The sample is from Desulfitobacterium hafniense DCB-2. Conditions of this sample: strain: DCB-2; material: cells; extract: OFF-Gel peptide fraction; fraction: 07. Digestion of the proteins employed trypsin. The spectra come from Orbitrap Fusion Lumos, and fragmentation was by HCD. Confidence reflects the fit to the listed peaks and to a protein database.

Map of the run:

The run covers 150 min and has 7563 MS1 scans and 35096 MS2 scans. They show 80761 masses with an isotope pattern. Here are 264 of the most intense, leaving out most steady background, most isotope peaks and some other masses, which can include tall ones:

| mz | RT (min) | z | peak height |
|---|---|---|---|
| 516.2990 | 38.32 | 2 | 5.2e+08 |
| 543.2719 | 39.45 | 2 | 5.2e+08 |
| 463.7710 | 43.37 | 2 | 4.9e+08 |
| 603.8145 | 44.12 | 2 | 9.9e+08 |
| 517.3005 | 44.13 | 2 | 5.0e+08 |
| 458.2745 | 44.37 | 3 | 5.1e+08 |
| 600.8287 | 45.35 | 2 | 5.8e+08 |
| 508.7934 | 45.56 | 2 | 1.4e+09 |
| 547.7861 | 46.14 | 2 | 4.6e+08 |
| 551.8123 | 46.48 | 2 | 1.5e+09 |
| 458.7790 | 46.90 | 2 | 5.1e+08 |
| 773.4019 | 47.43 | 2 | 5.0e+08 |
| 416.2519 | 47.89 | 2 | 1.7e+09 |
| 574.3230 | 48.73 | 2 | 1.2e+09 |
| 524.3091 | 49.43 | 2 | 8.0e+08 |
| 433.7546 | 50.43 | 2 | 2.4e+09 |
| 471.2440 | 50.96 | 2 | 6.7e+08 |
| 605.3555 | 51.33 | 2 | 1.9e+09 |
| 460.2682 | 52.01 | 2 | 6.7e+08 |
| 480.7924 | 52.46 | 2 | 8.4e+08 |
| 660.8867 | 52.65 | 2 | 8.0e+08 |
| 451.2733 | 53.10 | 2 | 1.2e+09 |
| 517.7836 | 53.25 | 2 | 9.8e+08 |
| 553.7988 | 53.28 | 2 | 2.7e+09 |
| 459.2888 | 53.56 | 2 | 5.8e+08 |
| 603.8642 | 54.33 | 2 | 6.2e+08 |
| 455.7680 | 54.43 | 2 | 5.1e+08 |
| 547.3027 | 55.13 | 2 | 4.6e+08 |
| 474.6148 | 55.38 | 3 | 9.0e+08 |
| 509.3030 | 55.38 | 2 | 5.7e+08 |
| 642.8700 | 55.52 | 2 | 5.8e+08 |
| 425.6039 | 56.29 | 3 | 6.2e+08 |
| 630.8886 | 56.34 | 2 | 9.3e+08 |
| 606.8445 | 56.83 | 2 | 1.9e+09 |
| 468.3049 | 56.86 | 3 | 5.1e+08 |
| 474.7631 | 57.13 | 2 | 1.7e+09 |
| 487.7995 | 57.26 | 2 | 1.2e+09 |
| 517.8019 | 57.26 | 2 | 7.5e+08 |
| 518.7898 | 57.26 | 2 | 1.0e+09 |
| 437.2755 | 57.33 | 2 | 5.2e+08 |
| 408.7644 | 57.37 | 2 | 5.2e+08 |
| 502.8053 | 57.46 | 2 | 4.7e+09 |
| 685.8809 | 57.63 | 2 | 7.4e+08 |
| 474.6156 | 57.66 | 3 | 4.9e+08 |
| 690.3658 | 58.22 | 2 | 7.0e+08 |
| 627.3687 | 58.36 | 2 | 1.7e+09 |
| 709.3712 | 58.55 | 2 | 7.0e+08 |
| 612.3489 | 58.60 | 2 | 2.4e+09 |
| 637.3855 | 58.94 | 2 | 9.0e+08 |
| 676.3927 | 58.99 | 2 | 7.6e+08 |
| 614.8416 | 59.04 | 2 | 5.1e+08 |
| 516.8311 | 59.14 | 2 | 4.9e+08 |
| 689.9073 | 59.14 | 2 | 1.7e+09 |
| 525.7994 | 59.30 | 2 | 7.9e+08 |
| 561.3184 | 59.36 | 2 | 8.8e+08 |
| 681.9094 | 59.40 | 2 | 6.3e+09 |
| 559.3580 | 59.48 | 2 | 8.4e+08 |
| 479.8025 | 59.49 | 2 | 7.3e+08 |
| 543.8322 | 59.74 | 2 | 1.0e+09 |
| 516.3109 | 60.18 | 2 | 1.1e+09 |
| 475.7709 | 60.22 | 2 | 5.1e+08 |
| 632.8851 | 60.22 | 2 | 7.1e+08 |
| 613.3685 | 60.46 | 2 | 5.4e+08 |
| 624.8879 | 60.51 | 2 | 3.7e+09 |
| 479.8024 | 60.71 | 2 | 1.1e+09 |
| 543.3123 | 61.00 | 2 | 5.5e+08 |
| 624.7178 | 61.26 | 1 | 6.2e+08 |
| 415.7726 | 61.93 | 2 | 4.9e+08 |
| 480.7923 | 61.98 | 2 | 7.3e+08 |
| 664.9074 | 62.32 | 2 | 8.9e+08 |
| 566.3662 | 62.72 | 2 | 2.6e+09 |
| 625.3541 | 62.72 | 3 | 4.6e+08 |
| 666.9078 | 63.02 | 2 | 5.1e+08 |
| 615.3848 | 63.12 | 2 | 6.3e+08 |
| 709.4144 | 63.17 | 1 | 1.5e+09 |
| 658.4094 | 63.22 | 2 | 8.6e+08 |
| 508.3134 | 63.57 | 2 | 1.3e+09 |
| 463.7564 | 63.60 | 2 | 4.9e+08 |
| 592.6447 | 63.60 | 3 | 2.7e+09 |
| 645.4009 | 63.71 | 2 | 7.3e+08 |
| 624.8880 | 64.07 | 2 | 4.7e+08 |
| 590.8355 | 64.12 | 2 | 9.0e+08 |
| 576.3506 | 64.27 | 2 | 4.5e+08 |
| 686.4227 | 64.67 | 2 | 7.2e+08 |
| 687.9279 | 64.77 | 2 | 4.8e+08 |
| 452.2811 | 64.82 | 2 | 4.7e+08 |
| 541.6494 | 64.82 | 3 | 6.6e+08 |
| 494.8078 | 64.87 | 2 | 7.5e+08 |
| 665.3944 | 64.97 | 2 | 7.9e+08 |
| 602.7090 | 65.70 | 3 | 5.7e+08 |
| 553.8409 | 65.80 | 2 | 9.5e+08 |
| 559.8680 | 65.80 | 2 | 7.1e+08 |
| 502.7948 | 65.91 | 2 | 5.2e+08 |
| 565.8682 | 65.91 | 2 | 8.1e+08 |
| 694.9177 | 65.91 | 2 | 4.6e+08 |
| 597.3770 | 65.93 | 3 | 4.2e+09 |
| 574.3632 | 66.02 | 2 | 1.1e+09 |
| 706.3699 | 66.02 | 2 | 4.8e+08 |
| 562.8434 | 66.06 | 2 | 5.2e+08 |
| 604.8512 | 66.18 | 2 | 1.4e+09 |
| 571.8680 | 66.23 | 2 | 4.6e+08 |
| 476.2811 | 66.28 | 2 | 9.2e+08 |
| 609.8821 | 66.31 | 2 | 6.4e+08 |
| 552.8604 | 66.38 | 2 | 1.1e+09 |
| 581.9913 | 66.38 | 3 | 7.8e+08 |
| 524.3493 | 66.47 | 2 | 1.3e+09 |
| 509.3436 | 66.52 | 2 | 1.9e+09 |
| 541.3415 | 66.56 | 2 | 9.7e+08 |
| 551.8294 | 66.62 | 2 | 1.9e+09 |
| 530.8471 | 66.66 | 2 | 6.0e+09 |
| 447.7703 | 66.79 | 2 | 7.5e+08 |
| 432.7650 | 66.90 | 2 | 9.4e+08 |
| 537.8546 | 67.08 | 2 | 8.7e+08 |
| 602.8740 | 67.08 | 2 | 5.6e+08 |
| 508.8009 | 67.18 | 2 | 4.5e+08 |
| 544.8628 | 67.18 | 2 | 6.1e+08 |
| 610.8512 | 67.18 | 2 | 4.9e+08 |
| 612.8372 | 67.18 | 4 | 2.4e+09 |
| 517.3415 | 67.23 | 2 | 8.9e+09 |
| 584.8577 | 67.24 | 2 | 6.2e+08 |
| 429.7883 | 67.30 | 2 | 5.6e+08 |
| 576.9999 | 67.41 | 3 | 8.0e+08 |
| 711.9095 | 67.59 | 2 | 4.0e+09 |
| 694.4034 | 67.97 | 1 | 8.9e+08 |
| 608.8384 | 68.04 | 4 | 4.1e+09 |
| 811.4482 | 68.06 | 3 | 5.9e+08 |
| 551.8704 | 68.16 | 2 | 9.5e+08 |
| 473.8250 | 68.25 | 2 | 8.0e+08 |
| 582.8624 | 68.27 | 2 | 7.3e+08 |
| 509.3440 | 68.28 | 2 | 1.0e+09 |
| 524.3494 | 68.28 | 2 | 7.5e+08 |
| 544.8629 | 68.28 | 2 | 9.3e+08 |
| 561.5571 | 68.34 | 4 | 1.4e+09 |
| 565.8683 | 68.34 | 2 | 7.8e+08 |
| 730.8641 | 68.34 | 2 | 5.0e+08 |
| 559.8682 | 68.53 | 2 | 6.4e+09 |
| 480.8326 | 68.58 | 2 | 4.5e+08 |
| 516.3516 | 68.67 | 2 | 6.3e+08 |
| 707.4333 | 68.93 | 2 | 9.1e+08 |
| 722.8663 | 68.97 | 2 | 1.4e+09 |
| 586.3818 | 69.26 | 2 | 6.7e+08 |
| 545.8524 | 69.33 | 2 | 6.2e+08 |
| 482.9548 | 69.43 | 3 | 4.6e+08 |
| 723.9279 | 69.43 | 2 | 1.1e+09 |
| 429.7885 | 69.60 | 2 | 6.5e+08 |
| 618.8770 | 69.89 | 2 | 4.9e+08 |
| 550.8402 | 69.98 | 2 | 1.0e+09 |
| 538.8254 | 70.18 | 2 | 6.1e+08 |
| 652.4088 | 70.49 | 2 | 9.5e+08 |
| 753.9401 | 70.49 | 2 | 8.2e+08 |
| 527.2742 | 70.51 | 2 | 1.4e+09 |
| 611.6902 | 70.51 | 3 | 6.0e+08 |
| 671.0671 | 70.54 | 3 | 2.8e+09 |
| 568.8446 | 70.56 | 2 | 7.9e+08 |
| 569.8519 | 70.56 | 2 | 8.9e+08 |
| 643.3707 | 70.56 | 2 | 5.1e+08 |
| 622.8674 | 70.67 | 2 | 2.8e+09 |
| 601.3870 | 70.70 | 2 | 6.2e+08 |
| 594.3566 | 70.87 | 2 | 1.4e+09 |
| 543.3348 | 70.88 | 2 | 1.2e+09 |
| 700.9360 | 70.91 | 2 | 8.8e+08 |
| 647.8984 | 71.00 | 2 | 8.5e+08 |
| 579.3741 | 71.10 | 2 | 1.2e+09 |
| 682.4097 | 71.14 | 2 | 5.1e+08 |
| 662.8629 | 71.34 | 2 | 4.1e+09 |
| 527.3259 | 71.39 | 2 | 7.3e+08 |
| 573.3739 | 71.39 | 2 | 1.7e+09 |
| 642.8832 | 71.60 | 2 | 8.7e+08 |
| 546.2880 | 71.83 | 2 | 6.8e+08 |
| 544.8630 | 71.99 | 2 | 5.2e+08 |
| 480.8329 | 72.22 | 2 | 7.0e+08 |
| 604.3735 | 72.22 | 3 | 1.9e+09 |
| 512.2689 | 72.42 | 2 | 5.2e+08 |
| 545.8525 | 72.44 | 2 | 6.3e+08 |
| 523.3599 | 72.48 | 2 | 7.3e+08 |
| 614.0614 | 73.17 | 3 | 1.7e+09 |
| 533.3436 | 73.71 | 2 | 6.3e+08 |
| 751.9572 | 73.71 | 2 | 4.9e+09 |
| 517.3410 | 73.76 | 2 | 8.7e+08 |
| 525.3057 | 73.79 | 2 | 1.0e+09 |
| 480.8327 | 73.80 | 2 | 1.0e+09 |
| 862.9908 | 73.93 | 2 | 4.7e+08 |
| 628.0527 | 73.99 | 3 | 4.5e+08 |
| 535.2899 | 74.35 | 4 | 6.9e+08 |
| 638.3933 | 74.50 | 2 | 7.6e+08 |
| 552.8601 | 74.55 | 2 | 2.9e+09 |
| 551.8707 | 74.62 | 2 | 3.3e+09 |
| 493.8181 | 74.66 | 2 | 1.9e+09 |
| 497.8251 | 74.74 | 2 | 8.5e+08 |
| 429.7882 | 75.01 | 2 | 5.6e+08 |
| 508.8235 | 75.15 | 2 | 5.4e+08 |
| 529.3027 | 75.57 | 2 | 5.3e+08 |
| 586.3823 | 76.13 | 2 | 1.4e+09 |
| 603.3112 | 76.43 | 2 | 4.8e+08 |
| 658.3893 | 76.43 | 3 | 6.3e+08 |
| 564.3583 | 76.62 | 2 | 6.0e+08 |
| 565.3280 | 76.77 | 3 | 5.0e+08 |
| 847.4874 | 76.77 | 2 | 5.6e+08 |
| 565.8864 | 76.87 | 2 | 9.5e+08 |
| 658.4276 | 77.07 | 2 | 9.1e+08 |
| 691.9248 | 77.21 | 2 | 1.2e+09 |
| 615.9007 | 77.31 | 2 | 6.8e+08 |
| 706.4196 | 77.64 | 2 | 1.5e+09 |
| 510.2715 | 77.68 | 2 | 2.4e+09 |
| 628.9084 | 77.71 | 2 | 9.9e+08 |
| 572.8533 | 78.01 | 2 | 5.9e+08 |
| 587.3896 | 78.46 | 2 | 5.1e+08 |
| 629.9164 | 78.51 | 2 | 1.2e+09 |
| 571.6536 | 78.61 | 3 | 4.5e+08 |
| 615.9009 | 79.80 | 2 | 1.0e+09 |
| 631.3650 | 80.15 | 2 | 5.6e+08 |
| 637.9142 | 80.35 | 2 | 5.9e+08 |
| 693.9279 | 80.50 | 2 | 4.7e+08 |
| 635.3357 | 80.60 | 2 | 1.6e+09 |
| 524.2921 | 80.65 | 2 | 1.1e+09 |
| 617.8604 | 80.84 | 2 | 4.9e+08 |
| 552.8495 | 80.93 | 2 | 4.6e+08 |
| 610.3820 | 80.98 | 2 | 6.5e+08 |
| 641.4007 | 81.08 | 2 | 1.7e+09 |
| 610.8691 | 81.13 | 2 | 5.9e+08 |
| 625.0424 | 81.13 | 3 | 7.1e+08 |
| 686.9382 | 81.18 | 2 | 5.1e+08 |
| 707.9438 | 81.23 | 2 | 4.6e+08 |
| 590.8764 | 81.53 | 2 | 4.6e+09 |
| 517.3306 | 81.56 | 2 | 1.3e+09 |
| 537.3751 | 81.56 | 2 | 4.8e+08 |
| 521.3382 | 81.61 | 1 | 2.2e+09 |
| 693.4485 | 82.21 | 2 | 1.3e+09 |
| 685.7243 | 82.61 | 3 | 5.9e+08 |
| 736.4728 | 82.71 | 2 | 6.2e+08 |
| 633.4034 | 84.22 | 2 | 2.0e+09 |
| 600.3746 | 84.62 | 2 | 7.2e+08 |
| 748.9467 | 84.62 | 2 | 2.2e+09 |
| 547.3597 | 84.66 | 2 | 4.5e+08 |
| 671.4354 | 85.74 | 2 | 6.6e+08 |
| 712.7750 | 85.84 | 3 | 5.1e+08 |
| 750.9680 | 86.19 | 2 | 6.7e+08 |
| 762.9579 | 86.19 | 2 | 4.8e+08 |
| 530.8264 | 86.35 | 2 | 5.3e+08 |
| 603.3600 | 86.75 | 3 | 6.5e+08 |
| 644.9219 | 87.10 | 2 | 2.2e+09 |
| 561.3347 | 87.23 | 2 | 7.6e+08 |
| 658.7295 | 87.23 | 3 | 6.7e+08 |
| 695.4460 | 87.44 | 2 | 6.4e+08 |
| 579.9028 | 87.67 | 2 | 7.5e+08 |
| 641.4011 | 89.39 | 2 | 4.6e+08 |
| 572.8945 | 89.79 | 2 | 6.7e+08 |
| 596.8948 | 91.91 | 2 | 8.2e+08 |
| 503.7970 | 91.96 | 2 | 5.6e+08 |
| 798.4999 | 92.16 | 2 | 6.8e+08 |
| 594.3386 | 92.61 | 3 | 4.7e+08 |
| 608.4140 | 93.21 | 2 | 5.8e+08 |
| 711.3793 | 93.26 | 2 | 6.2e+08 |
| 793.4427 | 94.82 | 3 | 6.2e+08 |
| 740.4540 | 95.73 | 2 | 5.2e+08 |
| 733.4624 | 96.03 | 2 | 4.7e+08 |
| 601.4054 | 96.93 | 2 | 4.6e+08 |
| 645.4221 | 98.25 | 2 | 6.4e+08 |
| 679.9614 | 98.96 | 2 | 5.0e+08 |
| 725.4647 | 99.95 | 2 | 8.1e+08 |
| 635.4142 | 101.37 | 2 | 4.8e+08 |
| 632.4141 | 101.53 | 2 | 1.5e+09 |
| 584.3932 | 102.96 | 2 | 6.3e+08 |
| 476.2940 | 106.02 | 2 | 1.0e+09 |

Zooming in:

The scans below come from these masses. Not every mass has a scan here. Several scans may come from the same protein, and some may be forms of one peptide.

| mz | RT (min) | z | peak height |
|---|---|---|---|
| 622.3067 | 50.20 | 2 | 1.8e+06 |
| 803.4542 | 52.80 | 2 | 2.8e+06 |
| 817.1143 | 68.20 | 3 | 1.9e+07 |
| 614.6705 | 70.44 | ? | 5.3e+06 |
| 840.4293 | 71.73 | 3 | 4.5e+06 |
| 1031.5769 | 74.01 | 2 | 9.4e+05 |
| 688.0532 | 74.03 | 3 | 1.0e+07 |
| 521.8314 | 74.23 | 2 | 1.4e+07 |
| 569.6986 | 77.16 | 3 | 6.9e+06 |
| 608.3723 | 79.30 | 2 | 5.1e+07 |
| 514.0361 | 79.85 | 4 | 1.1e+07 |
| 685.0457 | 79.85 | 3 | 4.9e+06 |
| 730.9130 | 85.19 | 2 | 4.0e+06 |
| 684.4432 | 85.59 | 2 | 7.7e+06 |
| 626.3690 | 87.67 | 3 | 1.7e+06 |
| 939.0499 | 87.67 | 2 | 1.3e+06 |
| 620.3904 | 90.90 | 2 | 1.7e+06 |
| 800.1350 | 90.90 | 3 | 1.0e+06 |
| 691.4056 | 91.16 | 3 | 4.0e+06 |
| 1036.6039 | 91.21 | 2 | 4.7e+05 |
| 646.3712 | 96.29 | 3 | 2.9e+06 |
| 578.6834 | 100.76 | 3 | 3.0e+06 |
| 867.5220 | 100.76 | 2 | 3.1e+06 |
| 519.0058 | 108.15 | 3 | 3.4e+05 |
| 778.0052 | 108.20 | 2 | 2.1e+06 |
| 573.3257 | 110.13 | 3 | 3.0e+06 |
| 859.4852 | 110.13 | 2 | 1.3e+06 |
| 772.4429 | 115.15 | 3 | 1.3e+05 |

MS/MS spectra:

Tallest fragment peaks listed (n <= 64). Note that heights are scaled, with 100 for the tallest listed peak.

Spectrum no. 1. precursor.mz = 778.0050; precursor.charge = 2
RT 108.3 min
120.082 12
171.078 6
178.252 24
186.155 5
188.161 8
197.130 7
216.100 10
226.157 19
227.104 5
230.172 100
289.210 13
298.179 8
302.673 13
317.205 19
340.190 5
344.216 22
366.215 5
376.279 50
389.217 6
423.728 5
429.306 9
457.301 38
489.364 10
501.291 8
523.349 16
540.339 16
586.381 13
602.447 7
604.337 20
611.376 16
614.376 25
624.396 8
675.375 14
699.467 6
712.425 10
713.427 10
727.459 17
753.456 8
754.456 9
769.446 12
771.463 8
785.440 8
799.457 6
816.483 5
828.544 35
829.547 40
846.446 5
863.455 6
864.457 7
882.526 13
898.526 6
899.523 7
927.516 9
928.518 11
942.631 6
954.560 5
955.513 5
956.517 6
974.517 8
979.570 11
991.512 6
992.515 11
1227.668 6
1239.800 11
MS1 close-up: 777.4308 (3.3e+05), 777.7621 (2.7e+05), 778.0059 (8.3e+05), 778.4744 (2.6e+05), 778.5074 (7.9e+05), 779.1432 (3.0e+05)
First choice: (+229.16)-SPSLIPEILK(+229.16) - 99%
Source protein: Cystathionine gamma-synthase (Dhaf_1383, B8G2C1)
Assigned peaks:
230.172	tag ion
376.279	y1
828.544	y5
614.376	b4
317.205	b1
727.459	b5
289.210	a1
586.381	a4
489.364	y2
501.291	b3
298.179	internal-PSL
602.447	y3
699.467	a5
340.190	internal-IPE

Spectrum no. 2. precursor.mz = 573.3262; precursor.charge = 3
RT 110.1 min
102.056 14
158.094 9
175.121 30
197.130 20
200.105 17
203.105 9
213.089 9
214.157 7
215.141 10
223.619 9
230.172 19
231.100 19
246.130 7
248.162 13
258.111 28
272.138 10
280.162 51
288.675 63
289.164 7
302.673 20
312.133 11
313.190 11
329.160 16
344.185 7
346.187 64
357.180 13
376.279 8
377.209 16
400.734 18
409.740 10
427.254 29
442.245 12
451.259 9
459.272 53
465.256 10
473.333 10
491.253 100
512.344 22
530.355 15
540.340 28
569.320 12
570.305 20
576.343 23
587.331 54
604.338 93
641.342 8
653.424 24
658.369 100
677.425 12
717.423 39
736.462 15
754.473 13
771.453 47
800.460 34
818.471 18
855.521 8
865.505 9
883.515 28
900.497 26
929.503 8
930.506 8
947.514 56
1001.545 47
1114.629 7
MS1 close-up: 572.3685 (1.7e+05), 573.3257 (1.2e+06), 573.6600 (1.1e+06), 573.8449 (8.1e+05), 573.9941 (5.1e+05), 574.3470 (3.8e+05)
First choice: (+229.16)-M(+15.99)NILTELAQIGNR - 99%
Source protein: Cystathionine gamma-synthase (Dhaf_1383, B8G2C1)
Assigned peaks:
491.253	b2
658.369	y6
604.338	b3
346.187	y3
947.514	b6
587.331	y5
459.272	y4
1001.545	y9
771.453	y7
717.423	b4
800.460	b5-H2O
175.121	y1
427.254	b2-CH4SO
540.340	b3-CH4SO
883.515	b6-CH4SO
900.497	y8
653.424	b4-CH4SO
576.343	a3
197.130	internal-LT-H2O
570.305	y5-NH3
231.100	internal-TE
230.172	tag ion
818.471	b5
200.105	internal-AQ
329.160	y3-NH3
377.209	b1
102.056	immonium E
754.473	b5-CH4SO
442.245	y4-NH3
313.190	internal-LAQ
272.138	y2-NH3
215.141	internal-LT
213.089	internal-TE-H2O
203.105	internal-TE-CO
158.094	y1-NH3
930.506	b6-H2O 13C
929.503	b6-H2O
641.342	y6-NH3
344.185	internal-LTE
289.164	y2
1114.629	y10

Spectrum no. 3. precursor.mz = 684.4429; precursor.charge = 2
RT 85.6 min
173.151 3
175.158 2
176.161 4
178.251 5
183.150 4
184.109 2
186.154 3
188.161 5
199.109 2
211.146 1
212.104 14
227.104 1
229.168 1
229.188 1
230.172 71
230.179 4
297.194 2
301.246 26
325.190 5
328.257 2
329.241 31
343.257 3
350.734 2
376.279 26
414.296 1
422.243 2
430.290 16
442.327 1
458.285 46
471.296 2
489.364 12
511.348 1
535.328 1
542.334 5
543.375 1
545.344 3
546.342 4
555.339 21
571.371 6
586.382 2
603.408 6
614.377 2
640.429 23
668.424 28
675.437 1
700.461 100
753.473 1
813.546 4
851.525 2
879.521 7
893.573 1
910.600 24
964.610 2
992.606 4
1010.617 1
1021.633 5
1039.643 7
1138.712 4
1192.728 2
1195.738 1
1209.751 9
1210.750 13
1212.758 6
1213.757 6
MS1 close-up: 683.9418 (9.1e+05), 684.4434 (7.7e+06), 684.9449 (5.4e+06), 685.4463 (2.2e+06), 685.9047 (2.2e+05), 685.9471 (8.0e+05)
First choice: (+229.16)-VEPIPNIK(+229.16) - 99%
Source protein: YbbR family protein (Dhaf_0833, B8FX10)
Assigned peaks:
700.461	y4
230.172	tag ion
458.285	b2
329.241	b1
668.424	b4
301.246	a1
376.279	y1
910.600	y6
640.429	a4
555.339	b3
430.290	a2
212.104	internal-PN
489.364	y2
879.521	b6
1039.643	y7
603.408	y3
325.190	internal-IPN
1021.633	y7-H2O
813.546	y5
183.150	internal-PI-CO
992.606	b7
350.734	y4++
851.525	a6
964.610	a7
586.382	y3-NH3
199.109	internal-EP-CO
422.243	internal-PIPN
184.109	internal-PN-CO
211.146	internal-PI
227.104	internal-EP
675.437	precursor-H2O++
535.328	internal-PIPNI
893.573	y6-NH3

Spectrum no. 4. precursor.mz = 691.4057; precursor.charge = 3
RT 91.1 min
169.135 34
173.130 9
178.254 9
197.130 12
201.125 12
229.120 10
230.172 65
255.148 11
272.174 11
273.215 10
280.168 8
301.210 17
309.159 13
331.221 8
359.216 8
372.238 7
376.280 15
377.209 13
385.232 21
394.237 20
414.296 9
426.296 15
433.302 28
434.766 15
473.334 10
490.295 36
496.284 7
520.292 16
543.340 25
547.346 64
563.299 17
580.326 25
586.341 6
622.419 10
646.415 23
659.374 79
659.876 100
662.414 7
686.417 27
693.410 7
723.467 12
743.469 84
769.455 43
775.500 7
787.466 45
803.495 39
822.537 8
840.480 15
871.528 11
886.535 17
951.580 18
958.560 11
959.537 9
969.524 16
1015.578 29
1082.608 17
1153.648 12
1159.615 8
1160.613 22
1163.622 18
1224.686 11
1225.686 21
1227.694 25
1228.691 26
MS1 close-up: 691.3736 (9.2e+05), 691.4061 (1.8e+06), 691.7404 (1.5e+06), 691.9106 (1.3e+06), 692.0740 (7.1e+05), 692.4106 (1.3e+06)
First choice: (+229.16)-M(+15.99)LPVTVEVSGAPVNGK(+229.16) - 99%
Source protein: YbbR family protein (Dhaf_0833, B8FX10)
Assigned peaks:
743.469	y5
230.172	tag ion
547.346	y3
787.466	b5
769.455	b5-H2O
490.295	b2
1015.578	b7
433.302	y2
686.417	b4
646.415	y4
951.580	b7-CH4SO
886.535	b6
426.296	b2-CH4SO
376.280	y1
377.209	b1
723.467	b5-CH4SO
958.560	y8
871.528	y7
622.419	b4-CH4SO
822.537	b6-CH4SO
372.238	y5++

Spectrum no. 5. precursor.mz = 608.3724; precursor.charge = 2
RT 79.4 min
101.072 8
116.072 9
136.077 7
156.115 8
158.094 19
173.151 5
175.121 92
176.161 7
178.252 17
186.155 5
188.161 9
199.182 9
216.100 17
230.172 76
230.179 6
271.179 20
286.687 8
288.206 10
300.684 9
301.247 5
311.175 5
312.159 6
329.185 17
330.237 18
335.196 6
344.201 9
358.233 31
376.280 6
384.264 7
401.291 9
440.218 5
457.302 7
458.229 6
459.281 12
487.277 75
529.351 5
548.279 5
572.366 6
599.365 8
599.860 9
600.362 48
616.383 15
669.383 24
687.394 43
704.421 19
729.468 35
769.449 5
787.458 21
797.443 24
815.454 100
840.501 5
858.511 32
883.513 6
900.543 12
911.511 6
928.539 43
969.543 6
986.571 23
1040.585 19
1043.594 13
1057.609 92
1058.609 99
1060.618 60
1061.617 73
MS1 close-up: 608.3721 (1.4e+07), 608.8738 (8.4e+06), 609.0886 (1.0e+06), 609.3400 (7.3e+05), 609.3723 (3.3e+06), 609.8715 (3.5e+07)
First choice: (+229.16)-QEISQLIR - 99%
Source protein: Ribosome-binding factor A (rbfA, B8FR05)
Assigned peaks:
815.454	b5
175.121	y1
230.172	tag ion
487.277	b2
600.362	b3
687.394	b4
928.539	b6
729.468	y6
858.511	y7
358.233	b1
669.383	b4-H2O
797.443	b5-H2O
787.458	a5
271.179	y2-NH3
158.094	y1-NH3
330.237	a1
216.100	internal-SQ
329.185	internal-ISQ
616.383	y5
900.543	a6
459.281	a2
288.206	y2
599.860	precursor-NH3++
401.291	y3
599.365	precursor-H2O++
101.072	immonium Q
384.264	y3-NH3
572.366	a3
911.511	b6-NH3
458.229	internal-EISQ
311.175	internal-ISQ-H2O
529.351	y4
840.501	y7-H2O

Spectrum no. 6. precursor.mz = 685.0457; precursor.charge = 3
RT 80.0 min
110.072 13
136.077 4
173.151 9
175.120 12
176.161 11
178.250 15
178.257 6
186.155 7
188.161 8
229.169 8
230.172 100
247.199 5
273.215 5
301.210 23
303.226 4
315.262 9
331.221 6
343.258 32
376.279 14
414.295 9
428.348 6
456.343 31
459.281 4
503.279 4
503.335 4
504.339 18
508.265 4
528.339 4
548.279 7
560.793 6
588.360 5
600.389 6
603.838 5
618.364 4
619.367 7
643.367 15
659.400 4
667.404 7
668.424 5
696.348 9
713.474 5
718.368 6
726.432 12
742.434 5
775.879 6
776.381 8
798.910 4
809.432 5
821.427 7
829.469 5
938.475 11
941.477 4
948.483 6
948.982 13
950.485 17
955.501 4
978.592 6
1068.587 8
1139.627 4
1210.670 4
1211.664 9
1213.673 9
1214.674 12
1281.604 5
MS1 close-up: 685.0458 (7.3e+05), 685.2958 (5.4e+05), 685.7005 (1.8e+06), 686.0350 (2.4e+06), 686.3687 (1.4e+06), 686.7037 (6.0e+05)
First choice: (+229.16)-YDTSIEHGAHIAQLLR - 90%
Source protein: Ribosome-binding factor A (rbfA, B8FR05)
Assigned peaks:
230.172	tag ion
110.072	immonium H
175.120	y1
938.475	b6
696.348	b4
600.389	y5
978.592	y9
718.368	b11-H2O++
809.432	b5
713.474	y6
136.077	immonium Y
508.265	b2

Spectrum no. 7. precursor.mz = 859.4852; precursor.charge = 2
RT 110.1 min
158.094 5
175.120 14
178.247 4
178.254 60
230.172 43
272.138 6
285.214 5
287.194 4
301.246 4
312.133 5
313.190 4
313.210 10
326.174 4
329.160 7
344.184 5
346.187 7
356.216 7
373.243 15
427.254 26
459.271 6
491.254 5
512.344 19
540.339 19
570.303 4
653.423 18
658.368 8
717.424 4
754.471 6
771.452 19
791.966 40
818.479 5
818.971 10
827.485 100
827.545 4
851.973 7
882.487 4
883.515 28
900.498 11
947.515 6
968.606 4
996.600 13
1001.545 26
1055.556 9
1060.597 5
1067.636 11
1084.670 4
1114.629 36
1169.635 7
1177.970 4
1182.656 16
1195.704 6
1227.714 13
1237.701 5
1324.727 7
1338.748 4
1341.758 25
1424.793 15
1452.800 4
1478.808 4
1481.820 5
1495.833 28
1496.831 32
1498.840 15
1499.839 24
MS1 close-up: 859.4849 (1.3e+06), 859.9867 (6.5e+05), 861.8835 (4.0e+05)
The same neutral mass as scan 2, at another charge and at about the same time. Recurring here: scan 2's y1, y3, y4, y6, y7, y8, y9 and y10.
First choice: (+229.16)-M(+15.99)NILTELAQIGNR - 99%
Source protein: Cystathionine gamma-synthase (Dhaf_1383, B8G2C1)
Assigned peaks:
827.485	precursor-CH4SO++
230.172	tag ion
1114.629	y10
883.515	b6-CH4SO
1001.545	y9
427.254	b2-CH4SO
1341.758	y12
771.452	y7
540.339	b3-CH4SO
653.423	b4-CH4SO
175.120	y1
1227.714	y11
996.600	b7-CH4SO
1067.636	b8-CH4SO
900.498	y8
658.368	y6
1324.727	y12-NH3
346.187	y3
329.160	y3-NH3
754.471	b5-CH4SO
1195.704	b9-CH4SO
272.138	y2-NH3
459.271	y4
947.515	b6
1060.597	b7
491.254	b2
158.094	y1-NH3
344.184	internal-LTE
313.190	internal-LAQ
882.487	y8-H2O
326.174	internal-LTE-H2O
717.424	b4
570.303	y5-NH3

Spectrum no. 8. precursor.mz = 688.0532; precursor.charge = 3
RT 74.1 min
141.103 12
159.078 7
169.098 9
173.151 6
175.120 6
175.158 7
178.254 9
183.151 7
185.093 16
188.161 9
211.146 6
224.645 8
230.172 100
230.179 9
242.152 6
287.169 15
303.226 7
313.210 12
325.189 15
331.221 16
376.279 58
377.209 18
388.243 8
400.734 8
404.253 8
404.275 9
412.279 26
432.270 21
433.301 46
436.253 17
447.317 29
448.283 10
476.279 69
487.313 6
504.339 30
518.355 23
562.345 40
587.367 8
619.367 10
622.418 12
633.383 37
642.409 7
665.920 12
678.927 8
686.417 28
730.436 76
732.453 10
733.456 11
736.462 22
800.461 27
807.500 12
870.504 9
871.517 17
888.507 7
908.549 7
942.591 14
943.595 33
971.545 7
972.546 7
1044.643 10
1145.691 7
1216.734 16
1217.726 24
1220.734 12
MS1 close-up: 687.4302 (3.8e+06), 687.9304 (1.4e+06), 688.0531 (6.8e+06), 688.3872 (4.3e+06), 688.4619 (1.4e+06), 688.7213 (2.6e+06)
First choice: (+229.16)-M(+15.99)VPLNATTTGTPAEGK(+229.16) - 99%
Source protein: YbbR family protein (Dhaf_0833, B8FX10)
Assigned peaks:
230.172	tag ion
730.436	y5
476.279	b2
376.279	y1
433.301	y2
562.345	y3
633.383	y4
686.417	b4
800.461	b5
412.279	b2-CH4SO
736.462	b5-CH4SO
377.209	b1
325.189	internal-PLN
807.500	b6-CH4SO
622.418	b4-CH4SO
448.283	a2
870.504	y7-H2O
888.507	y7
972.546	b7
908.549	b7-CH4SO
971.545	y8-H2O

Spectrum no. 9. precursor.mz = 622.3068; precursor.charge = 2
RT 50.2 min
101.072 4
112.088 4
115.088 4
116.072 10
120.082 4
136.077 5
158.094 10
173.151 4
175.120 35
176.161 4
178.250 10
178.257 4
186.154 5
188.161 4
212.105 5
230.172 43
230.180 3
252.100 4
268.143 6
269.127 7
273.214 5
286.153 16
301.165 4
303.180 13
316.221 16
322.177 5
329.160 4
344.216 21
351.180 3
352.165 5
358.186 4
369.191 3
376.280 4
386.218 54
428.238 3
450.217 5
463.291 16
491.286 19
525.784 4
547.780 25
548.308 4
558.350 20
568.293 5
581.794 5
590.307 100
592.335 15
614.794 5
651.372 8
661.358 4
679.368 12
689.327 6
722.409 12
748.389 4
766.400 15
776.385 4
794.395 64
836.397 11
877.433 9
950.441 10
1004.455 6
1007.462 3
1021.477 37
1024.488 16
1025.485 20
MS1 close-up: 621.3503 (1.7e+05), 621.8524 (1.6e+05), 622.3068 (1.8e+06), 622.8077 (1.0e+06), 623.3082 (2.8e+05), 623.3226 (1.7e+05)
First choice: (+229.16)-NFTSDM(+15.99)QR - 99%
Source protein: Uncharacterized protein (Dhaf_0628, B8FV48)
Assigned peaks:
590.307	precursor-CH4SO++
794.395	b5
386.218	y3-CH4SO
230.172	tag ion
175.120	y1
344.216	b1
491.286	b2
463.291	a2
316.221	a1
286.153	y2-NH3
766.400	a5
592.335	b3
303.180	y2
679.368	b4
836.397	y7-CH4SO
158.094	y1-NH3
877.433	b6-CH4SO
651.372	a4
689.327	y6-CH4SO
450.217	y3
776.385	b5-H2O
101.072	immonium Q
112.088	immonium R-NH3
661.358	b4-H2O
120.082	immonium F

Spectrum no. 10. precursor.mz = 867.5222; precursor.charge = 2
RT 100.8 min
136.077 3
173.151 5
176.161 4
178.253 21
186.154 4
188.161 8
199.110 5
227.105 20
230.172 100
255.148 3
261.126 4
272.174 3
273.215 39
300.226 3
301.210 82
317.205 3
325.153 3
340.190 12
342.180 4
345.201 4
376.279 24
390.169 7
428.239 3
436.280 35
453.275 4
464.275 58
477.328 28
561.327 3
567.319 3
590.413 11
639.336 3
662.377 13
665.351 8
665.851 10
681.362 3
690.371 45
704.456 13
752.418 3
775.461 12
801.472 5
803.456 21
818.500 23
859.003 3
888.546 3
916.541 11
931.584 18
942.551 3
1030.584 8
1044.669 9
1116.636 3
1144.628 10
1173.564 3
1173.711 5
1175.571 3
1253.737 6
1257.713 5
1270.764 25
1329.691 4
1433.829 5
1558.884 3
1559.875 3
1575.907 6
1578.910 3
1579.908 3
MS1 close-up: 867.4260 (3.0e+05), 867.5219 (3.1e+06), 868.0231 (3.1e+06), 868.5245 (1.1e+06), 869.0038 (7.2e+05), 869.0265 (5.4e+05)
First choice: (+229.16)-AYPEILNNLTK(+229.16) - 99%
Source protein: YbbR family protein (Dhaf_0833, B8FX10)
Assigned peaks:
230.172	tag ion
301.210	b1
464.275	b2
690.371	b4
273.215	a1
436.280	a2
477.328	y2
1270.764	y9
376.279	y1
818.500	y5
803.456	b5
227.105	internal-PE
931.584	y6
662.377	a4
704.456	y4
340.190	internal-PEI
775.461	a5
590.413	y3
916.541	b6
1144.628	b8
1044.669	y7
1030.584	b7
390.169	internal-YPE
1253.737	y9-NH3
801.472	y5-NH3
1257.713	b9
1433.829	y10
199.110	internal-PE-CO
1173.711	y8
261.126	internal-YP
342.180	internal-LNN
453.275	internal-PEIL
1116.636	a8
561.327	b3
136.077	immonium Y
888.546	a6
681.362	internal-PEILNN
859.003	precursor-NH3++
567.319	internal-PEILN

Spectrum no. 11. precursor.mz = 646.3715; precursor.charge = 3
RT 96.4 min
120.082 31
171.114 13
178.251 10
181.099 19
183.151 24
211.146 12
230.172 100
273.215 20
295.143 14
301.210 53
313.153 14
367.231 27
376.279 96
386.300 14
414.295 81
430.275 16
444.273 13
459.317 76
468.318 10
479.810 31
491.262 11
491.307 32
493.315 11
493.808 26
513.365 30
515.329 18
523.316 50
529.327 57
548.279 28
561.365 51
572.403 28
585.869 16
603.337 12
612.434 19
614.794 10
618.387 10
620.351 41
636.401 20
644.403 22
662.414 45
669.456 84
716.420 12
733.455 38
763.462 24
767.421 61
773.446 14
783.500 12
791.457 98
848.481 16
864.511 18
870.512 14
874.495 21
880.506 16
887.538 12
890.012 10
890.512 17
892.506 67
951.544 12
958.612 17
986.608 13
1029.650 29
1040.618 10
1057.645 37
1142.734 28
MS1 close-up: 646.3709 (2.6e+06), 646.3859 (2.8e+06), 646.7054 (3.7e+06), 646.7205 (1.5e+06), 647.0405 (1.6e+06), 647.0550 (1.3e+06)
First choice: (+229.16)-AIFTETPTNPLM(+15.99)K(+229.16) - 99%
Source protein: Cystathionine gamma-synthase (Dhaf_1383, B8G2C1)
Assigned peaks:
230.172	tag ion
791.457	b5
376.279	y1
669.456	y4-CH4SO
414.295	b2
459.317	y2-CH4SO
892.506	b6
301.210	b1
561.365	b3
523.316	y2
662.414	b4
733.455	y4
120.082	immonium F
572.403	y3-CH4SO
367.231	y4++
763.462	a5
183.151	internal-PL-CO
644.403	b4-H2O
874.495	b6-H2O
273.215	a1
636.401	y3
864.511	a6
773.446	b5-H2O
386.300	a2
295.143	internal-PTN-H2O
313.153	internal-PTN
211.146	internal-PL
783.500	y5-CH4SO
618.387	y3-H2O

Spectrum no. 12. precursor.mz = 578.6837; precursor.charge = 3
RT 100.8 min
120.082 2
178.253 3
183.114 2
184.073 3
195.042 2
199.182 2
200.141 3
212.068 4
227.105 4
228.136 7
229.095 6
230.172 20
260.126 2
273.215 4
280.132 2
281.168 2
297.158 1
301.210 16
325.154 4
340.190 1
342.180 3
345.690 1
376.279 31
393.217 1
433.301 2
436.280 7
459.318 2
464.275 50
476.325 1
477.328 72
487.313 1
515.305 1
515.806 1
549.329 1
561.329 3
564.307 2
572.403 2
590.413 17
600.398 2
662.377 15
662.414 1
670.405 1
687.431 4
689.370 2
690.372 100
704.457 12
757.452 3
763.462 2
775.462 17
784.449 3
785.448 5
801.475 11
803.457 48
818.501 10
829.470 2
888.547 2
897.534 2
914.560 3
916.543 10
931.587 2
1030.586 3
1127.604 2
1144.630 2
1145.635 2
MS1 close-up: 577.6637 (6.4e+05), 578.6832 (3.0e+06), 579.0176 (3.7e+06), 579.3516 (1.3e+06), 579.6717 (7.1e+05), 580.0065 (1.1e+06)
The same neutral mass as scan 10, at another charge and at about the same time. Recurring here: that scan's b7, b8, y1, y2, y3, y4, y5 and y6.
First choice: (+229.16)-AYPEILNNLTK(+229.16) - 99%
Source protein: YbbR family protein (Dhaf_0833, B8FX10)
Assigned peaks:
690.372	b4
477.328	y2
464.275	b2
803.457	b5
376.279	y1
230.172	tag ion
775.462	a5
590.413	y3
301.210	b1
662.377	a4
704.457	y4
801.475	y5-NH3
818.501	y5
916.543	b6
436.280	a2
228.136	internal-LN
229.095	internal-NN
785.448	b5-H2O
687.431	y4-NH3
273.215	a1
227.105	internal-PE
342.180	internal-LNN
200.141	internal-LN-CO
1030.586	b7
914.560	y6-NH3
561.329	b3
459.318	y2-H2O
1127.604	b8-NH3
572.403	y3-H2O
1145.635	b8 13C
1144.630	b8
931.587	y6
888.547	a6
340.190	internal-PEI

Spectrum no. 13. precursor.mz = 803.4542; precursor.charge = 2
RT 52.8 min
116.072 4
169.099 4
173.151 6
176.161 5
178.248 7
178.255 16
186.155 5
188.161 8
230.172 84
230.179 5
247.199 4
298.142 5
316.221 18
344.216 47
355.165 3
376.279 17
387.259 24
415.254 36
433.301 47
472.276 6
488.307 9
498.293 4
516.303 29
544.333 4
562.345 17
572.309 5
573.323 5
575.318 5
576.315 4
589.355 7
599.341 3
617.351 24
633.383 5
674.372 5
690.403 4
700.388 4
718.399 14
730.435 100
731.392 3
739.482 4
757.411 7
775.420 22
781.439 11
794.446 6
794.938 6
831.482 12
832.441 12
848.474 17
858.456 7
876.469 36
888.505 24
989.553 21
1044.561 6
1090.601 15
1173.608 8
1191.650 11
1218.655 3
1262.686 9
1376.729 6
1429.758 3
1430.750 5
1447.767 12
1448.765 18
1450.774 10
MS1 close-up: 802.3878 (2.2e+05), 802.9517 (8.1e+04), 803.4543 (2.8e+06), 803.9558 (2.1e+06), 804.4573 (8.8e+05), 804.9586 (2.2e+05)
Compared with scan 8, the neutral mass is about 456.24 Da lighter. The peaks in common include that scan's y1, y2, y3, y4, y5 and y7. Shifted by that mass: scan 8's b5 to 344.216 (b1 here), b7 to 516.303 (b3 here).
First choice: (+229.16)-NATTTGTPAEGK(+229.16) - 99%
Source protein: YbbR family protein (Dhaf_0833, B8FX10)
Assigned peaks:
730.435	y5
230.172	tag ion
433.301	y2
344.216	b1
415.254	b2
876.469	b7
516.303	b3
888.505	y7
387.259	a2
617.351	b4
775.420	b6
989.553	y8
316.221	a1
848.474	a7
562.345	y3
376.279	y1
1090.601	y9
718.399	b5
831.482	y6
1191.650	y10
488.307	a3
1262.686	y11
1173.608	b10
858.456	b7-H2O
589.355	a4
757.411	b6-H2O
794.446	precursor-H2O++
794.938	precursor-NH3++
1044.561	b9
298.142	internal-PAE
633.383	y4
690.403	a5
544.333	y3-H2O
498.293	b3-H2O
700.388	b5-H2O
169.099	internal-PA
355.165	internal-PAEG
599.341	b4-H2O

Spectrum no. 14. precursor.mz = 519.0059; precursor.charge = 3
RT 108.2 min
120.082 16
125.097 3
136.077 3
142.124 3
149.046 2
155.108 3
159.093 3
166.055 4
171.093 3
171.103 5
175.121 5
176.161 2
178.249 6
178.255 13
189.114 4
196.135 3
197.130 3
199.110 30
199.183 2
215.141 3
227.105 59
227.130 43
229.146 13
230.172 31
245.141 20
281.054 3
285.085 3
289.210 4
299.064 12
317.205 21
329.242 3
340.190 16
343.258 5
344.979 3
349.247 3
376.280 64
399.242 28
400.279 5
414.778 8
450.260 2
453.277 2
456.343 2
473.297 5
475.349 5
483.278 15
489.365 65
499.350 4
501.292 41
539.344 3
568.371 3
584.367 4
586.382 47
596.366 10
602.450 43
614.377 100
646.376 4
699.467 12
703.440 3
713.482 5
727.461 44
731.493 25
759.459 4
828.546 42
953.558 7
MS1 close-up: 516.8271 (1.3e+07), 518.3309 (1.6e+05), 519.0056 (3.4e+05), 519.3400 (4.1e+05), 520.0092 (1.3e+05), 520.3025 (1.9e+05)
Same neutral mass as scan 1, at another charge and at about the same time. Shared peaks include that scan's b1, b3, b4, b5, y1, y2, y3 and y5.
First choice: (+229.16)-SPSLIPEILK(+229.16) - 99%
Source protein: Cystathionine gamma-synthase (Dhaf_1383, B8G2C1)
Assigned peaks:
614.377	b4
489.365	y2
376.280	y1
227.105	internal-PE
586.382	a4
727.461	b5
602.450	y3
828.546	y5
501.292	b3
230.172	tag ion
199.110	internal-PE-CO
731.493	y4
317.205	b1
340.190	internal-IPE
483.278	b3-H2O
699.467	a5
596.366	b4-H2O
414.778	y5++
953.558	b7
473.297	a3
713.482	y4-H2O
289.210	a1
453.277	internal-LIPE

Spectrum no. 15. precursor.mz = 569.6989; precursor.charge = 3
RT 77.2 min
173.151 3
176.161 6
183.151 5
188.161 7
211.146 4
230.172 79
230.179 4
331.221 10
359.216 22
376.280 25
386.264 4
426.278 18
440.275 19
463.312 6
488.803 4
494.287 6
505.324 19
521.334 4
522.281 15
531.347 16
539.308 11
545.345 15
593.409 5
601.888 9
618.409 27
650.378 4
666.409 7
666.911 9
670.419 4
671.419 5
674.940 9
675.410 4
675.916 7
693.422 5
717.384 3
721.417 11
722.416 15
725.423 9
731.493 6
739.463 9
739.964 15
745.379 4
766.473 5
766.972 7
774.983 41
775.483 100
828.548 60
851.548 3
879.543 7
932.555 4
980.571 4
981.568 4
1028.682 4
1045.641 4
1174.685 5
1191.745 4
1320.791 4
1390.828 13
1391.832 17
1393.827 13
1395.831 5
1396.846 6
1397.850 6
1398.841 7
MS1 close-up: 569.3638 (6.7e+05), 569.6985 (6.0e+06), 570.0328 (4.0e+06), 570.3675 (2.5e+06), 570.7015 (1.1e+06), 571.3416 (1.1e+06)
First choice: (+229.16)-EYK(+229.16)PILEK(+229.16) - 99%
Source protein: DNA polymerase beta domain protein region (Dhaf_1803, B8FQF8)
Assigned peaks:
230.172	tag ion
828.548	y5
618.409	y3
376.280	y1
359.216	b1
505.324	y2
440.275	b3++
545.345	b5++
522.281	b2
331.221	a1
666.911	b7++ 13C
674.940	y7++
601.888	b6++
666.409	b7++
879.543	b3
731.493	y4
494.287	a2
593.409	y6++
488.803	b4++
851.548	a3

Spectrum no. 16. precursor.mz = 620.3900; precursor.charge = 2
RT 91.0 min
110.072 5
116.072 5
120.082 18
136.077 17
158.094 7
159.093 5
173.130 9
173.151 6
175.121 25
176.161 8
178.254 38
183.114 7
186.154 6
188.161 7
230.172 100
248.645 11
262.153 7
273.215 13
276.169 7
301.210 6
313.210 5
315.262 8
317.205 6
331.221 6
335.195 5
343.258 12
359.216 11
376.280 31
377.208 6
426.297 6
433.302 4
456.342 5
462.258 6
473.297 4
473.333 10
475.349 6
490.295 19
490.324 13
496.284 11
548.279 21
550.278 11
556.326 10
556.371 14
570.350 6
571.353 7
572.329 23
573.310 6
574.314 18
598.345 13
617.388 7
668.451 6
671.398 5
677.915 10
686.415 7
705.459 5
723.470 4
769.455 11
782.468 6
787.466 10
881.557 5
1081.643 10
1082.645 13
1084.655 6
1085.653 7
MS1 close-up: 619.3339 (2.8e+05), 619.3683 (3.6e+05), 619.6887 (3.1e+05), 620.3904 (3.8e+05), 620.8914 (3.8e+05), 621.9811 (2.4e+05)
First choice: (+229.16)-EVNPLVALR - 90%
Source protein: Glutamate mutase, MutL (Dhaf_4402, B8FVK5)
Assigned peaks:
230.172	tag ion
175.121	y1
572.329	b3
359.216	b1
158.094	y1-NH3
782.468	b5
331.221	a1
668.451	y6
881.557	y8

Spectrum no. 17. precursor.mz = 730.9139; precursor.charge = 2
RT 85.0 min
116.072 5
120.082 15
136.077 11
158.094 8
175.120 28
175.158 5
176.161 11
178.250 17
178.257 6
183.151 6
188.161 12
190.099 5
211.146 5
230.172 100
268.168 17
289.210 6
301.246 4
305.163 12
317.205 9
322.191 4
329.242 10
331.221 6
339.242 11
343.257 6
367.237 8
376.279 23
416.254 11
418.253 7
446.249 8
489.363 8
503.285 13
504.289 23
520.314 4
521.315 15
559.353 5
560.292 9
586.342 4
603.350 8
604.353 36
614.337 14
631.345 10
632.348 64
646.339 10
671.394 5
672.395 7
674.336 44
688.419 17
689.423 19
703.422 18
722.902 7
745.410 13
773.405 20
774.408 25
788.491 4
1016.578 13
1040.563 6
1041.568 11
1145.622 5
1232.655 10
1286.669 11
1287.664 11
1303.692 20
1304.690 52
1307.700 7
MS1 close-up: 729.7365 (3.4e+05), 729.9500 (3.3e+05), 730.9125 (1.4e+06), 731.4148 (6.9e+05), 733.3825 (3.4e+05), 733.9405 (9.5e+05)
First choice: (+229.16)-SENNVPLGVFR - 99%
Source protein: 4Fe-4S ferredoxin iron-sulfur binding domain protein (Dhaf_1195, B8G138)
Assigned peaks:
230.172	tag ion
674.336	b4
175.120	y1
773.405	b5
688.419	y6
268.168	internal-PLG
120.082	immonium F
745.410	a5
305.163	y2-NH3
646.339	a4
317.205	b1
560.292	b3
367.237	internal-VPLG
158.094	y1-NH3
446.249	b2
418.253	a2
289.210	a1
1040.563	b8
671.394	y6-NH3
322.191	y2

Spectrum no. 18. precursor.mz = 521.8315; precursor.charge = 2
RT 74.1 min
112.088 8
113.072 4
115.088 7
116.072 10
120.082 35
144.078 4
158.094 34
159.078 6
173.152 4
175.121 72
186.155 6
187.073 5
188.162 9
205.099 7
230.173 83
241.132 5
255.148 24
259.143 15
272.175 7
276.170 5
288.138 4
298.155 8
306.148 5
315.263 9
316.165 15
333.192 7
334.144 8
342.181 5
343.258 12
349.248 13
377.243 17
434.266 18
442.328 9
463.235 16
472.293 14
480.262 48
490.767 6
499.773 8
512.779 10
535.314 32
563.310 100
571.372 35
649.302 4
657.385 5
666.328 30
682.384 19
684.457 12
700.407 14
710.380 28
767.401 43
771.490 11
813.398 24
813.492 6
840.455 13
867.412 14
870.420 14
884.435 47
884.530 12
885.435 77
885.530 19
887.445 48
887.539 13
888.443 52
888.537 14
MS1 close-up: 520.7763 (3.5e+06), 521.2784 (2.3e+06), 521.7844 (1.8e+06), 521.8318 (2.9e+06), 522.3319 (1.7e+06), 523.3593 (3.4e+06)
First choice: (+229.16)-IVEISPR - 99%
Source protein: YbbR family protein (Dhaf_0833, B8FX10)
Assigned peaks:
230.173	tag ion
175.121	y1
571.372	b3
158.094	y1-NH3
255.148	y2-NH3
472.293	y4
700.407	y6
684.457	b4
343.258	b1
771.490	b5
442.328	b2
315.263	a1
112.088	immonium R-NH3
272.175	y2
342.181	y3-NH3

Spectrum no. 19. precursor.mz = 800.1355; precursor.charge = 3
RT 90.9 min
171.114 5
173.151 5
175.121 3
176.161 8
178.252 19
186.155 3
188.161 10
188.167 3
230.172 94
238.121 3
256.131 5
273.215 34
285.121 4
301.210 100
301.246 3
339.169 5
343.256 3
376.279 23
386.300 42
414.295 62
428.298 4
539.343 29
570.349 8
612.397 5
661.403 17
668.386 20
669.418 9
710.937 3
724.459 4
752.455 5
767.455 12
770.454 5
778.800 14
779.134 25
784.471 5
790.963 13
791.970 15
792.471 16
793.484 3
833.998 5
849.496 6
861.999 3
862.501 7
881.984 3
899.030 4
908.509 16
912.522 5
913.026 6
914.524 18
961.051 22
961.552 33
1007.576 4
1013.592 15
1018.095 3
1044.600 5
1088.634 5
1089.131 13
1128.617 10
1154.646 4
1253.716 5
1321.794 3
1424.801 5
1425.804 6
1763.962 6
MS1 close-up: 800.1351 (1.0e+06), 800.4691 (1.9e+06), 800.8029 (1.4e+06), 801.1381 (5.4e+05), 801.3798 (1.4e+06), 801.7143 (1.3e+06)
First choice: (+229.16)-AIPTGM(+15.99)PK(+229.16)DVFVEYK(+229.16) - 99%
Source protein: Cobyrinic acid ac-diamide synthase (Dhaf_2794, B8FX99)
Assigned peaks:
301.210	b1
230.172	tag ion
414.295	b2
386.300	a2
273.215	a1
539.343	y2
779.134	precursor-CH4SO+++ 13C
376.279	y1
668.386	y3
914.524	y5
792.471	y9++ 13C
791.970	y9++
1013.592	y6
778.800	precursor-CH4SO+++
767.455	y4
1128.617	y7
669.418	b5
570.349	internal-PK(+229.16)D
752.455	b6-CH4SO
612.397	b4
256.131	internal-PTG
1321.794	b9-CH4SO
238.121	internal-PTG-H2O

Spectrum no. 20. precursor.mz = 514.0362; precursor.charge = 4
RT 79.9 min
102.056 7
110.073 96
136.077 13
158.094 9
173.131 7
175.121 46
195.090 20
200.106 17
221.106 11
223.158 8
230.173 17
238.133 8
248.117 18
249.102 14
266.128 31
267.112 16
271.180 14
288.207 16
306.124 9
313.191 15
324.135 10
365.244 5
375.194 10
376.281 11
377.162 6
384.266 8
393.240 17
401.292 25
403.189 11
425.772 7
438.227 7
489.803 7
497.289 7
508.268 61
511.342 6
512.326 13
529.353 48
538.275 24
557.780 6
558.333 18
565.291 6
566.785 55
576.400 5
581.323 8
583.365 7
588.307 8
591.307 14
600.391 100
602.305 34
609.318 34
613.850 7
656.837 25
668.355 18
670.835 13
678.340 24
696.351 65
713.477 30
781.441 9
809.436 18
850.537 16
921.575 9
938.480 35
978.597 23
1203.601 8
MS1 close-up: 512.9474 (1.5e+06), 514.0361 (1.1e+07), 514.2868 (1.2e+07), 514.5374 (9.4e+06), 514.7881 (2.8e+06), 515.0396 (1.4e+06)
The same neutral mass as scan 6, in a different charge state and at about the same time. Recurring here: that scan's b2, b4, b5, b6, y1, y5, y6 and y9.
First choice: (+229.16)-YDTSIEHGAHIAQLLR - 99%
Source protein: Ribosome-binding factor A (rbfA, B8FR05)
Assigned peaks:
600.391	y5
110.073	immonium H
696.351	b4
508.268	b2
566.785	b8++
529.353	y4
175.121	y1
938.480	b6
602.305	b9++
609.318	b3
266.128	internal-HGA
713.477	y6
401.292	y3
538.275	b7++
678.340	b4-H2O
978.597	y9
195.090	internal-HG
668.355	a4
809.436	b5
558.333	y10++
230.173	tag ion
200.106	internal-AQ
393.240	b1
267.112	internal-EH
850.537	y7
288.207	y2
313.191	internal-IAQ
271.180	y2-NH3
591.307	b3-H2O
249.102	internal-EH-H2O
512.326	y4-NH3
136.077	immonium Y
670.835	b10++
403.189	internal-HGAH
324.135	internal-EHG
306.124	internal-EHG-H2O
781.441	a5
158.094	y1-NH3
921.575	y8
384.266	y3-NH3
581.323	a3
1203.601	b9
489.803	y9++
425.772	y7++
102.056	immonium E
583.365	y5-NH3
613.850	y11-H2O++
511.342	y4-H2O
557.780	b8-H2O++
365.244	a1

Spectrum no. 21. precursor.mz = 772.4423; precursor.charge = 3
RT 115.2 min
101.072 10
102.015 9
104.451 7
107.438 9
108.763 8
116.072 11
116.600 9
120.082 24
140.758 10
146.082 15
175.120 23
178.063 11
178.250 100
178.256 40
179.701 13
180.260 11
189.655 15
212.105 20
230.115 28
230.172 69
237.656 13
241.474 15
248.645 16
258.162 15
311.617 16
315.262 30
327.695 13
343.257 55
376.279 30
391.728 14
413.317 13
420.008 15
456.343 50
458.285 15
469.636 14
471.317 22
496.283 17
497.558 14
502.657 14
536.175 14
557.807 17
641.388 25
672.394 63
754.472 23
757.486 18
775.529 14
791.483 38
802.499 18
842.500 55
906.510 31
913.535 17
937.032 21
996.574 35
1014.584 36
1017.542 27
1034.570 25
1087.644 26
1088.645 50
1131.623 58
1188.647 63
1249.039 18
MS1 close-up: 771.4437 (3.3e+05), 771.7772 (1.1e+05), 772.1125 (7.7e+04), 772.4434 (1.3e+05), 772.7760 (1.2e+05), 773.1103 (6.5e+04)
First choice: (+229.16)-LQNSLGATLGPQDSW(+3.99)LIIR - 85%
Source protein: Cystathionine gamma-synthase (Dhaf_1383, B8G2C1)
Assigned peaks:
230.172	tag ion
1188.647	y10
672.394	b4
1131.623	y9
343.257	b1
842.500	b6
791.483	y6
1014.584	b8
996.574	b8-H2O
906.510	y7
315.262	a1
230.115	internal-GAT
1017.542	y8-NH3
1034.570	y8
175.120	y1
471.317	b2
212.105	internal-GAT-H2O
913.535	b7
557.807	y9-NH3++
101.072	immonium Q

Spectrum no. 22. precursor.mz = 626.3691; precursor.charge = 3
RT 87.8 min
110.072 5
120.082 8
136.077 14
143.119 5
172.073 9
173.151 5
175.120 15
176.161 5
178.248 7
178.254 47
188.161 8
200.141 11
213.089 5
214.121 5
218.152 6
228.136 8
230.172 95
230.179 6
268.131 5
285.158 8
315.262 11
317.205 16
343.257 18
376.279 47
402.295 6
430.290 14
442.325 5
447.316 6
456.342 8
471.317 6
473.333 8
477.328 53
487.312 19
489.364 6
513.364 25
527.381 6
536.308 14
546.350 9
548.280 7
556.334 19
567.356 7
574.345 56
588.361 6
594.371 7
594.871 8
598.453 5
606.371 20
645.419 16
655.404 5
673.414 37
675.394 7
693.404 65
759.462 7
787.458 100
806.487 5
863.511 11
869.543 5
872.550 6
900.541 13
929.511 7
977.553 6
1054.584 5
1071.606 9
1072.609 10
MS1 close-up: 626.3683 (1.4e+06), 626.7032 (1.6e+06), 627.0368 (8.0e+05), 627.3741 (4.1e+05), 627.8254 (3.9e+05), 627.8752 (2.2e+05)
First choice: (+229.16)-SIGSVNINGLSETK(+229.16) - 99%
Source protein: YbbR family protein (Dhaf_0833, B8FX10)
Assigned peaks:
787.458	b6
230.172	tag ion
693.404	y4
574.345	b4
477.328	y2
376.279	y1
673.414	b5
606.371	y3
556.334	b4-H2O
487.312	b3
317.205	b1
645.419	a5
430.290	b2
900.541	b7
863.511	y6
200.141	internal-NI-CO
1072.609	b9 13C
172.073	internal-NG
546.350	a4
1071.606	b9
228.136	internal-NI
285.158	internal-ING
675.394	y4-H2O
759.462	a6
977.553	y7
588.361	y3-H2O
872.550	a7
402.295	a2
655.404	b5-H2O
214.121	internal-VN
806.487	y5
1054.584	b9-NH3

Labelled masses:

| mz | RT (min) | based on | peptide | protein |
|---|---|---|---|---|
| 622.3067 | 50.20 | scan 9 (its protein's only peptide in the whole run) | (+229.16)-NFTSDM(+15.99)QR | Uncharacterized protein (B8FV48) (rests on one peptide) |
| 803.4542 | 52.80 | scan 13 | (+229.16)-NATTTGTPAEGK(+229.16) | YbbR family protein (B8FX10) |
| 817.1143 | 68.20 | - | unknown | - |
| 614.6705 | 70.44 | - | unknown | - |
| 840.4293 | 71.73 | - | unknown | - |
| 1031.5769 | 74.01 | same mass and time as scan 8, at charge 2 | (+229.16)-M(+15.99)VPLNATTTGTPAEGK(+229.16) | YbbR family protein (B8FX10) |
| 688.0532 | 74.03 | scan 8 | (+229.16)-M(+15.99)VPLNATTTGTPAEGK(+229.16) | YbbR family protein (B8FX10) |
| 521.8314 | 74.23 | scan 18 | (+229.16)-IVEISPR | YbbR family protein (B8FX10) |
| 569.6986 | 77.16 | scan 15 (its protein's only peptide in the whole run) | (+229.16)-EYK(+229.16)PILEK(+229.16) | DNA polymerase beta domain protein region (B8FQF8) (rests on one peptide) |
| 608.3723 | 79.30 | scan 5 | (+229.16)-QEISQLIR | rbfA |
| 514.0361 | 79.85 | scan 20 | (+229.16)-YDTSIEHGAHIAQLLR | rbfA |
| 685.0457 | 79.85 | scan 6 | (+229.16)-YDTSIEHGAHIAQLLR | rbfA |
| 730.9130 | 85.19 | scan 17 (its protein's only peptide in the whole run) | (+229.16)-SENNVPLGVFR | 4Fe-4S ferredoxin iron-sulfur binding domain protein (B8G138) (rests on one peptide) |
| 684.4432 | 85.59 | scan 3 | (+229.16)-VEPIPNIK(+229.16) | YbbR family protein (B8FX10) |
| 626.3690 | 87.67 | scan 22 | (+229.16)-SIGSVNINGLSETK(+229.16) | YbbR family protein (B8FX10) |
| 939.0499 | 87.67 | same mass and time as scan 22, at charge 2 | (+229.16)-SIGSVNINGLSETK(+229.16) | YbbR family protein (B8FX10) |
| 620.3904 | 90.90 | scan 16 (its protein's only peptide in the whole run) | (+229.16)-EVNPLVALR | Glutamate mutase, MutL (B8FVK5) (rests on one peptide) |
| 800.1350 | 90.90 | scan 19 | (+229.16)-AIPTGM(+15.99)PK(+229.16)DVFVEYK(+229.16) | Cobyrinic acid ac-diamide synthase (B8FX99) |
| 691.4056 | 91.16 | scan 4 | (+229.16)-M(+15.99)LPVTVEVSGAPVNGK(+229.16) | YbbR family protein (B8FX10) |
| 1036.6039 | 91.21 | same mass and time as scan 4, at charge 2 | (+229.16)-M(+15.99)LPVTVEVSGAPVNGK(+229.16) | YbbR family protein (B8FX10) |
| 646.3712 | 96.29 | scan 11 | (+229.16)-AIFTETPTNPLM(+15.99)K(+229.16) | Cystathionine gamma-synthase (B8G2C1) |
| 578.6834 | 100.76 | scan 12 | (+229.16)-AYPEILNNLTK(+229.16) | YbbR family protein (B8FX10) |
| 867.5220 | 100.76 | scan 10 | (+229.16)-AYPEILNNLTK(+229.16) | YbbR family protein (B8FX10) |
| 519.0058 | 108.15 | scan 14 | (+229.16)-SPSLIPEILK(+229.16) | Cystathionine gamma-synthase (B8G2C1) |
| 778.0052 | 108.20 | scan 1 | (+229.16)-SPSLIPEILK(+229.16) | Cystathionine gamma-synthase (B8G2C1) |
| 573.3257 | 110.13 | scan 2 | (+229.16)-M(+15.99)NILTELAQIGNR | Cystathionine gamma-synthase (B8G2C1) |
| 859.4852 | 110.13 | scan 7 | (+229.16)-M(+15.99)NILTELAQIGNR | Cystathionine gamma-synthase (B8G2C1) |
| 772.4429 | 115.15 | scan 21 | (+229.16)-LQNSLGATLGPQDSW(+3.99)LIIR | Cystathionine gamma-synthase (B8G2C1) |

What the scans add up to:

- Scans 1, 2, 7, 11, 14 and 21: 4 peptides of Cystathionine gamma-synthase (Dhaf_1383, B8G2C1). These scans cover residues 1-13, 136-148, 221-239 and 302-311 of its 376 residues.
- Scans 3, 4, 8, 10, 12, 13, 18 and 22: 7 peptides of YbbR family protein (Dhaf_0833, B8FX10). These scans cover residues 99-113, 126-141, 229-244, 272-285 and 352-362 of its 437 residues.
- Scans 5, 6 and 20: 2 peptides of Ribosome-binding factor A (rbfA, B8FR05). These scans cover residues 15-22 and 94-109 of its 125 residues.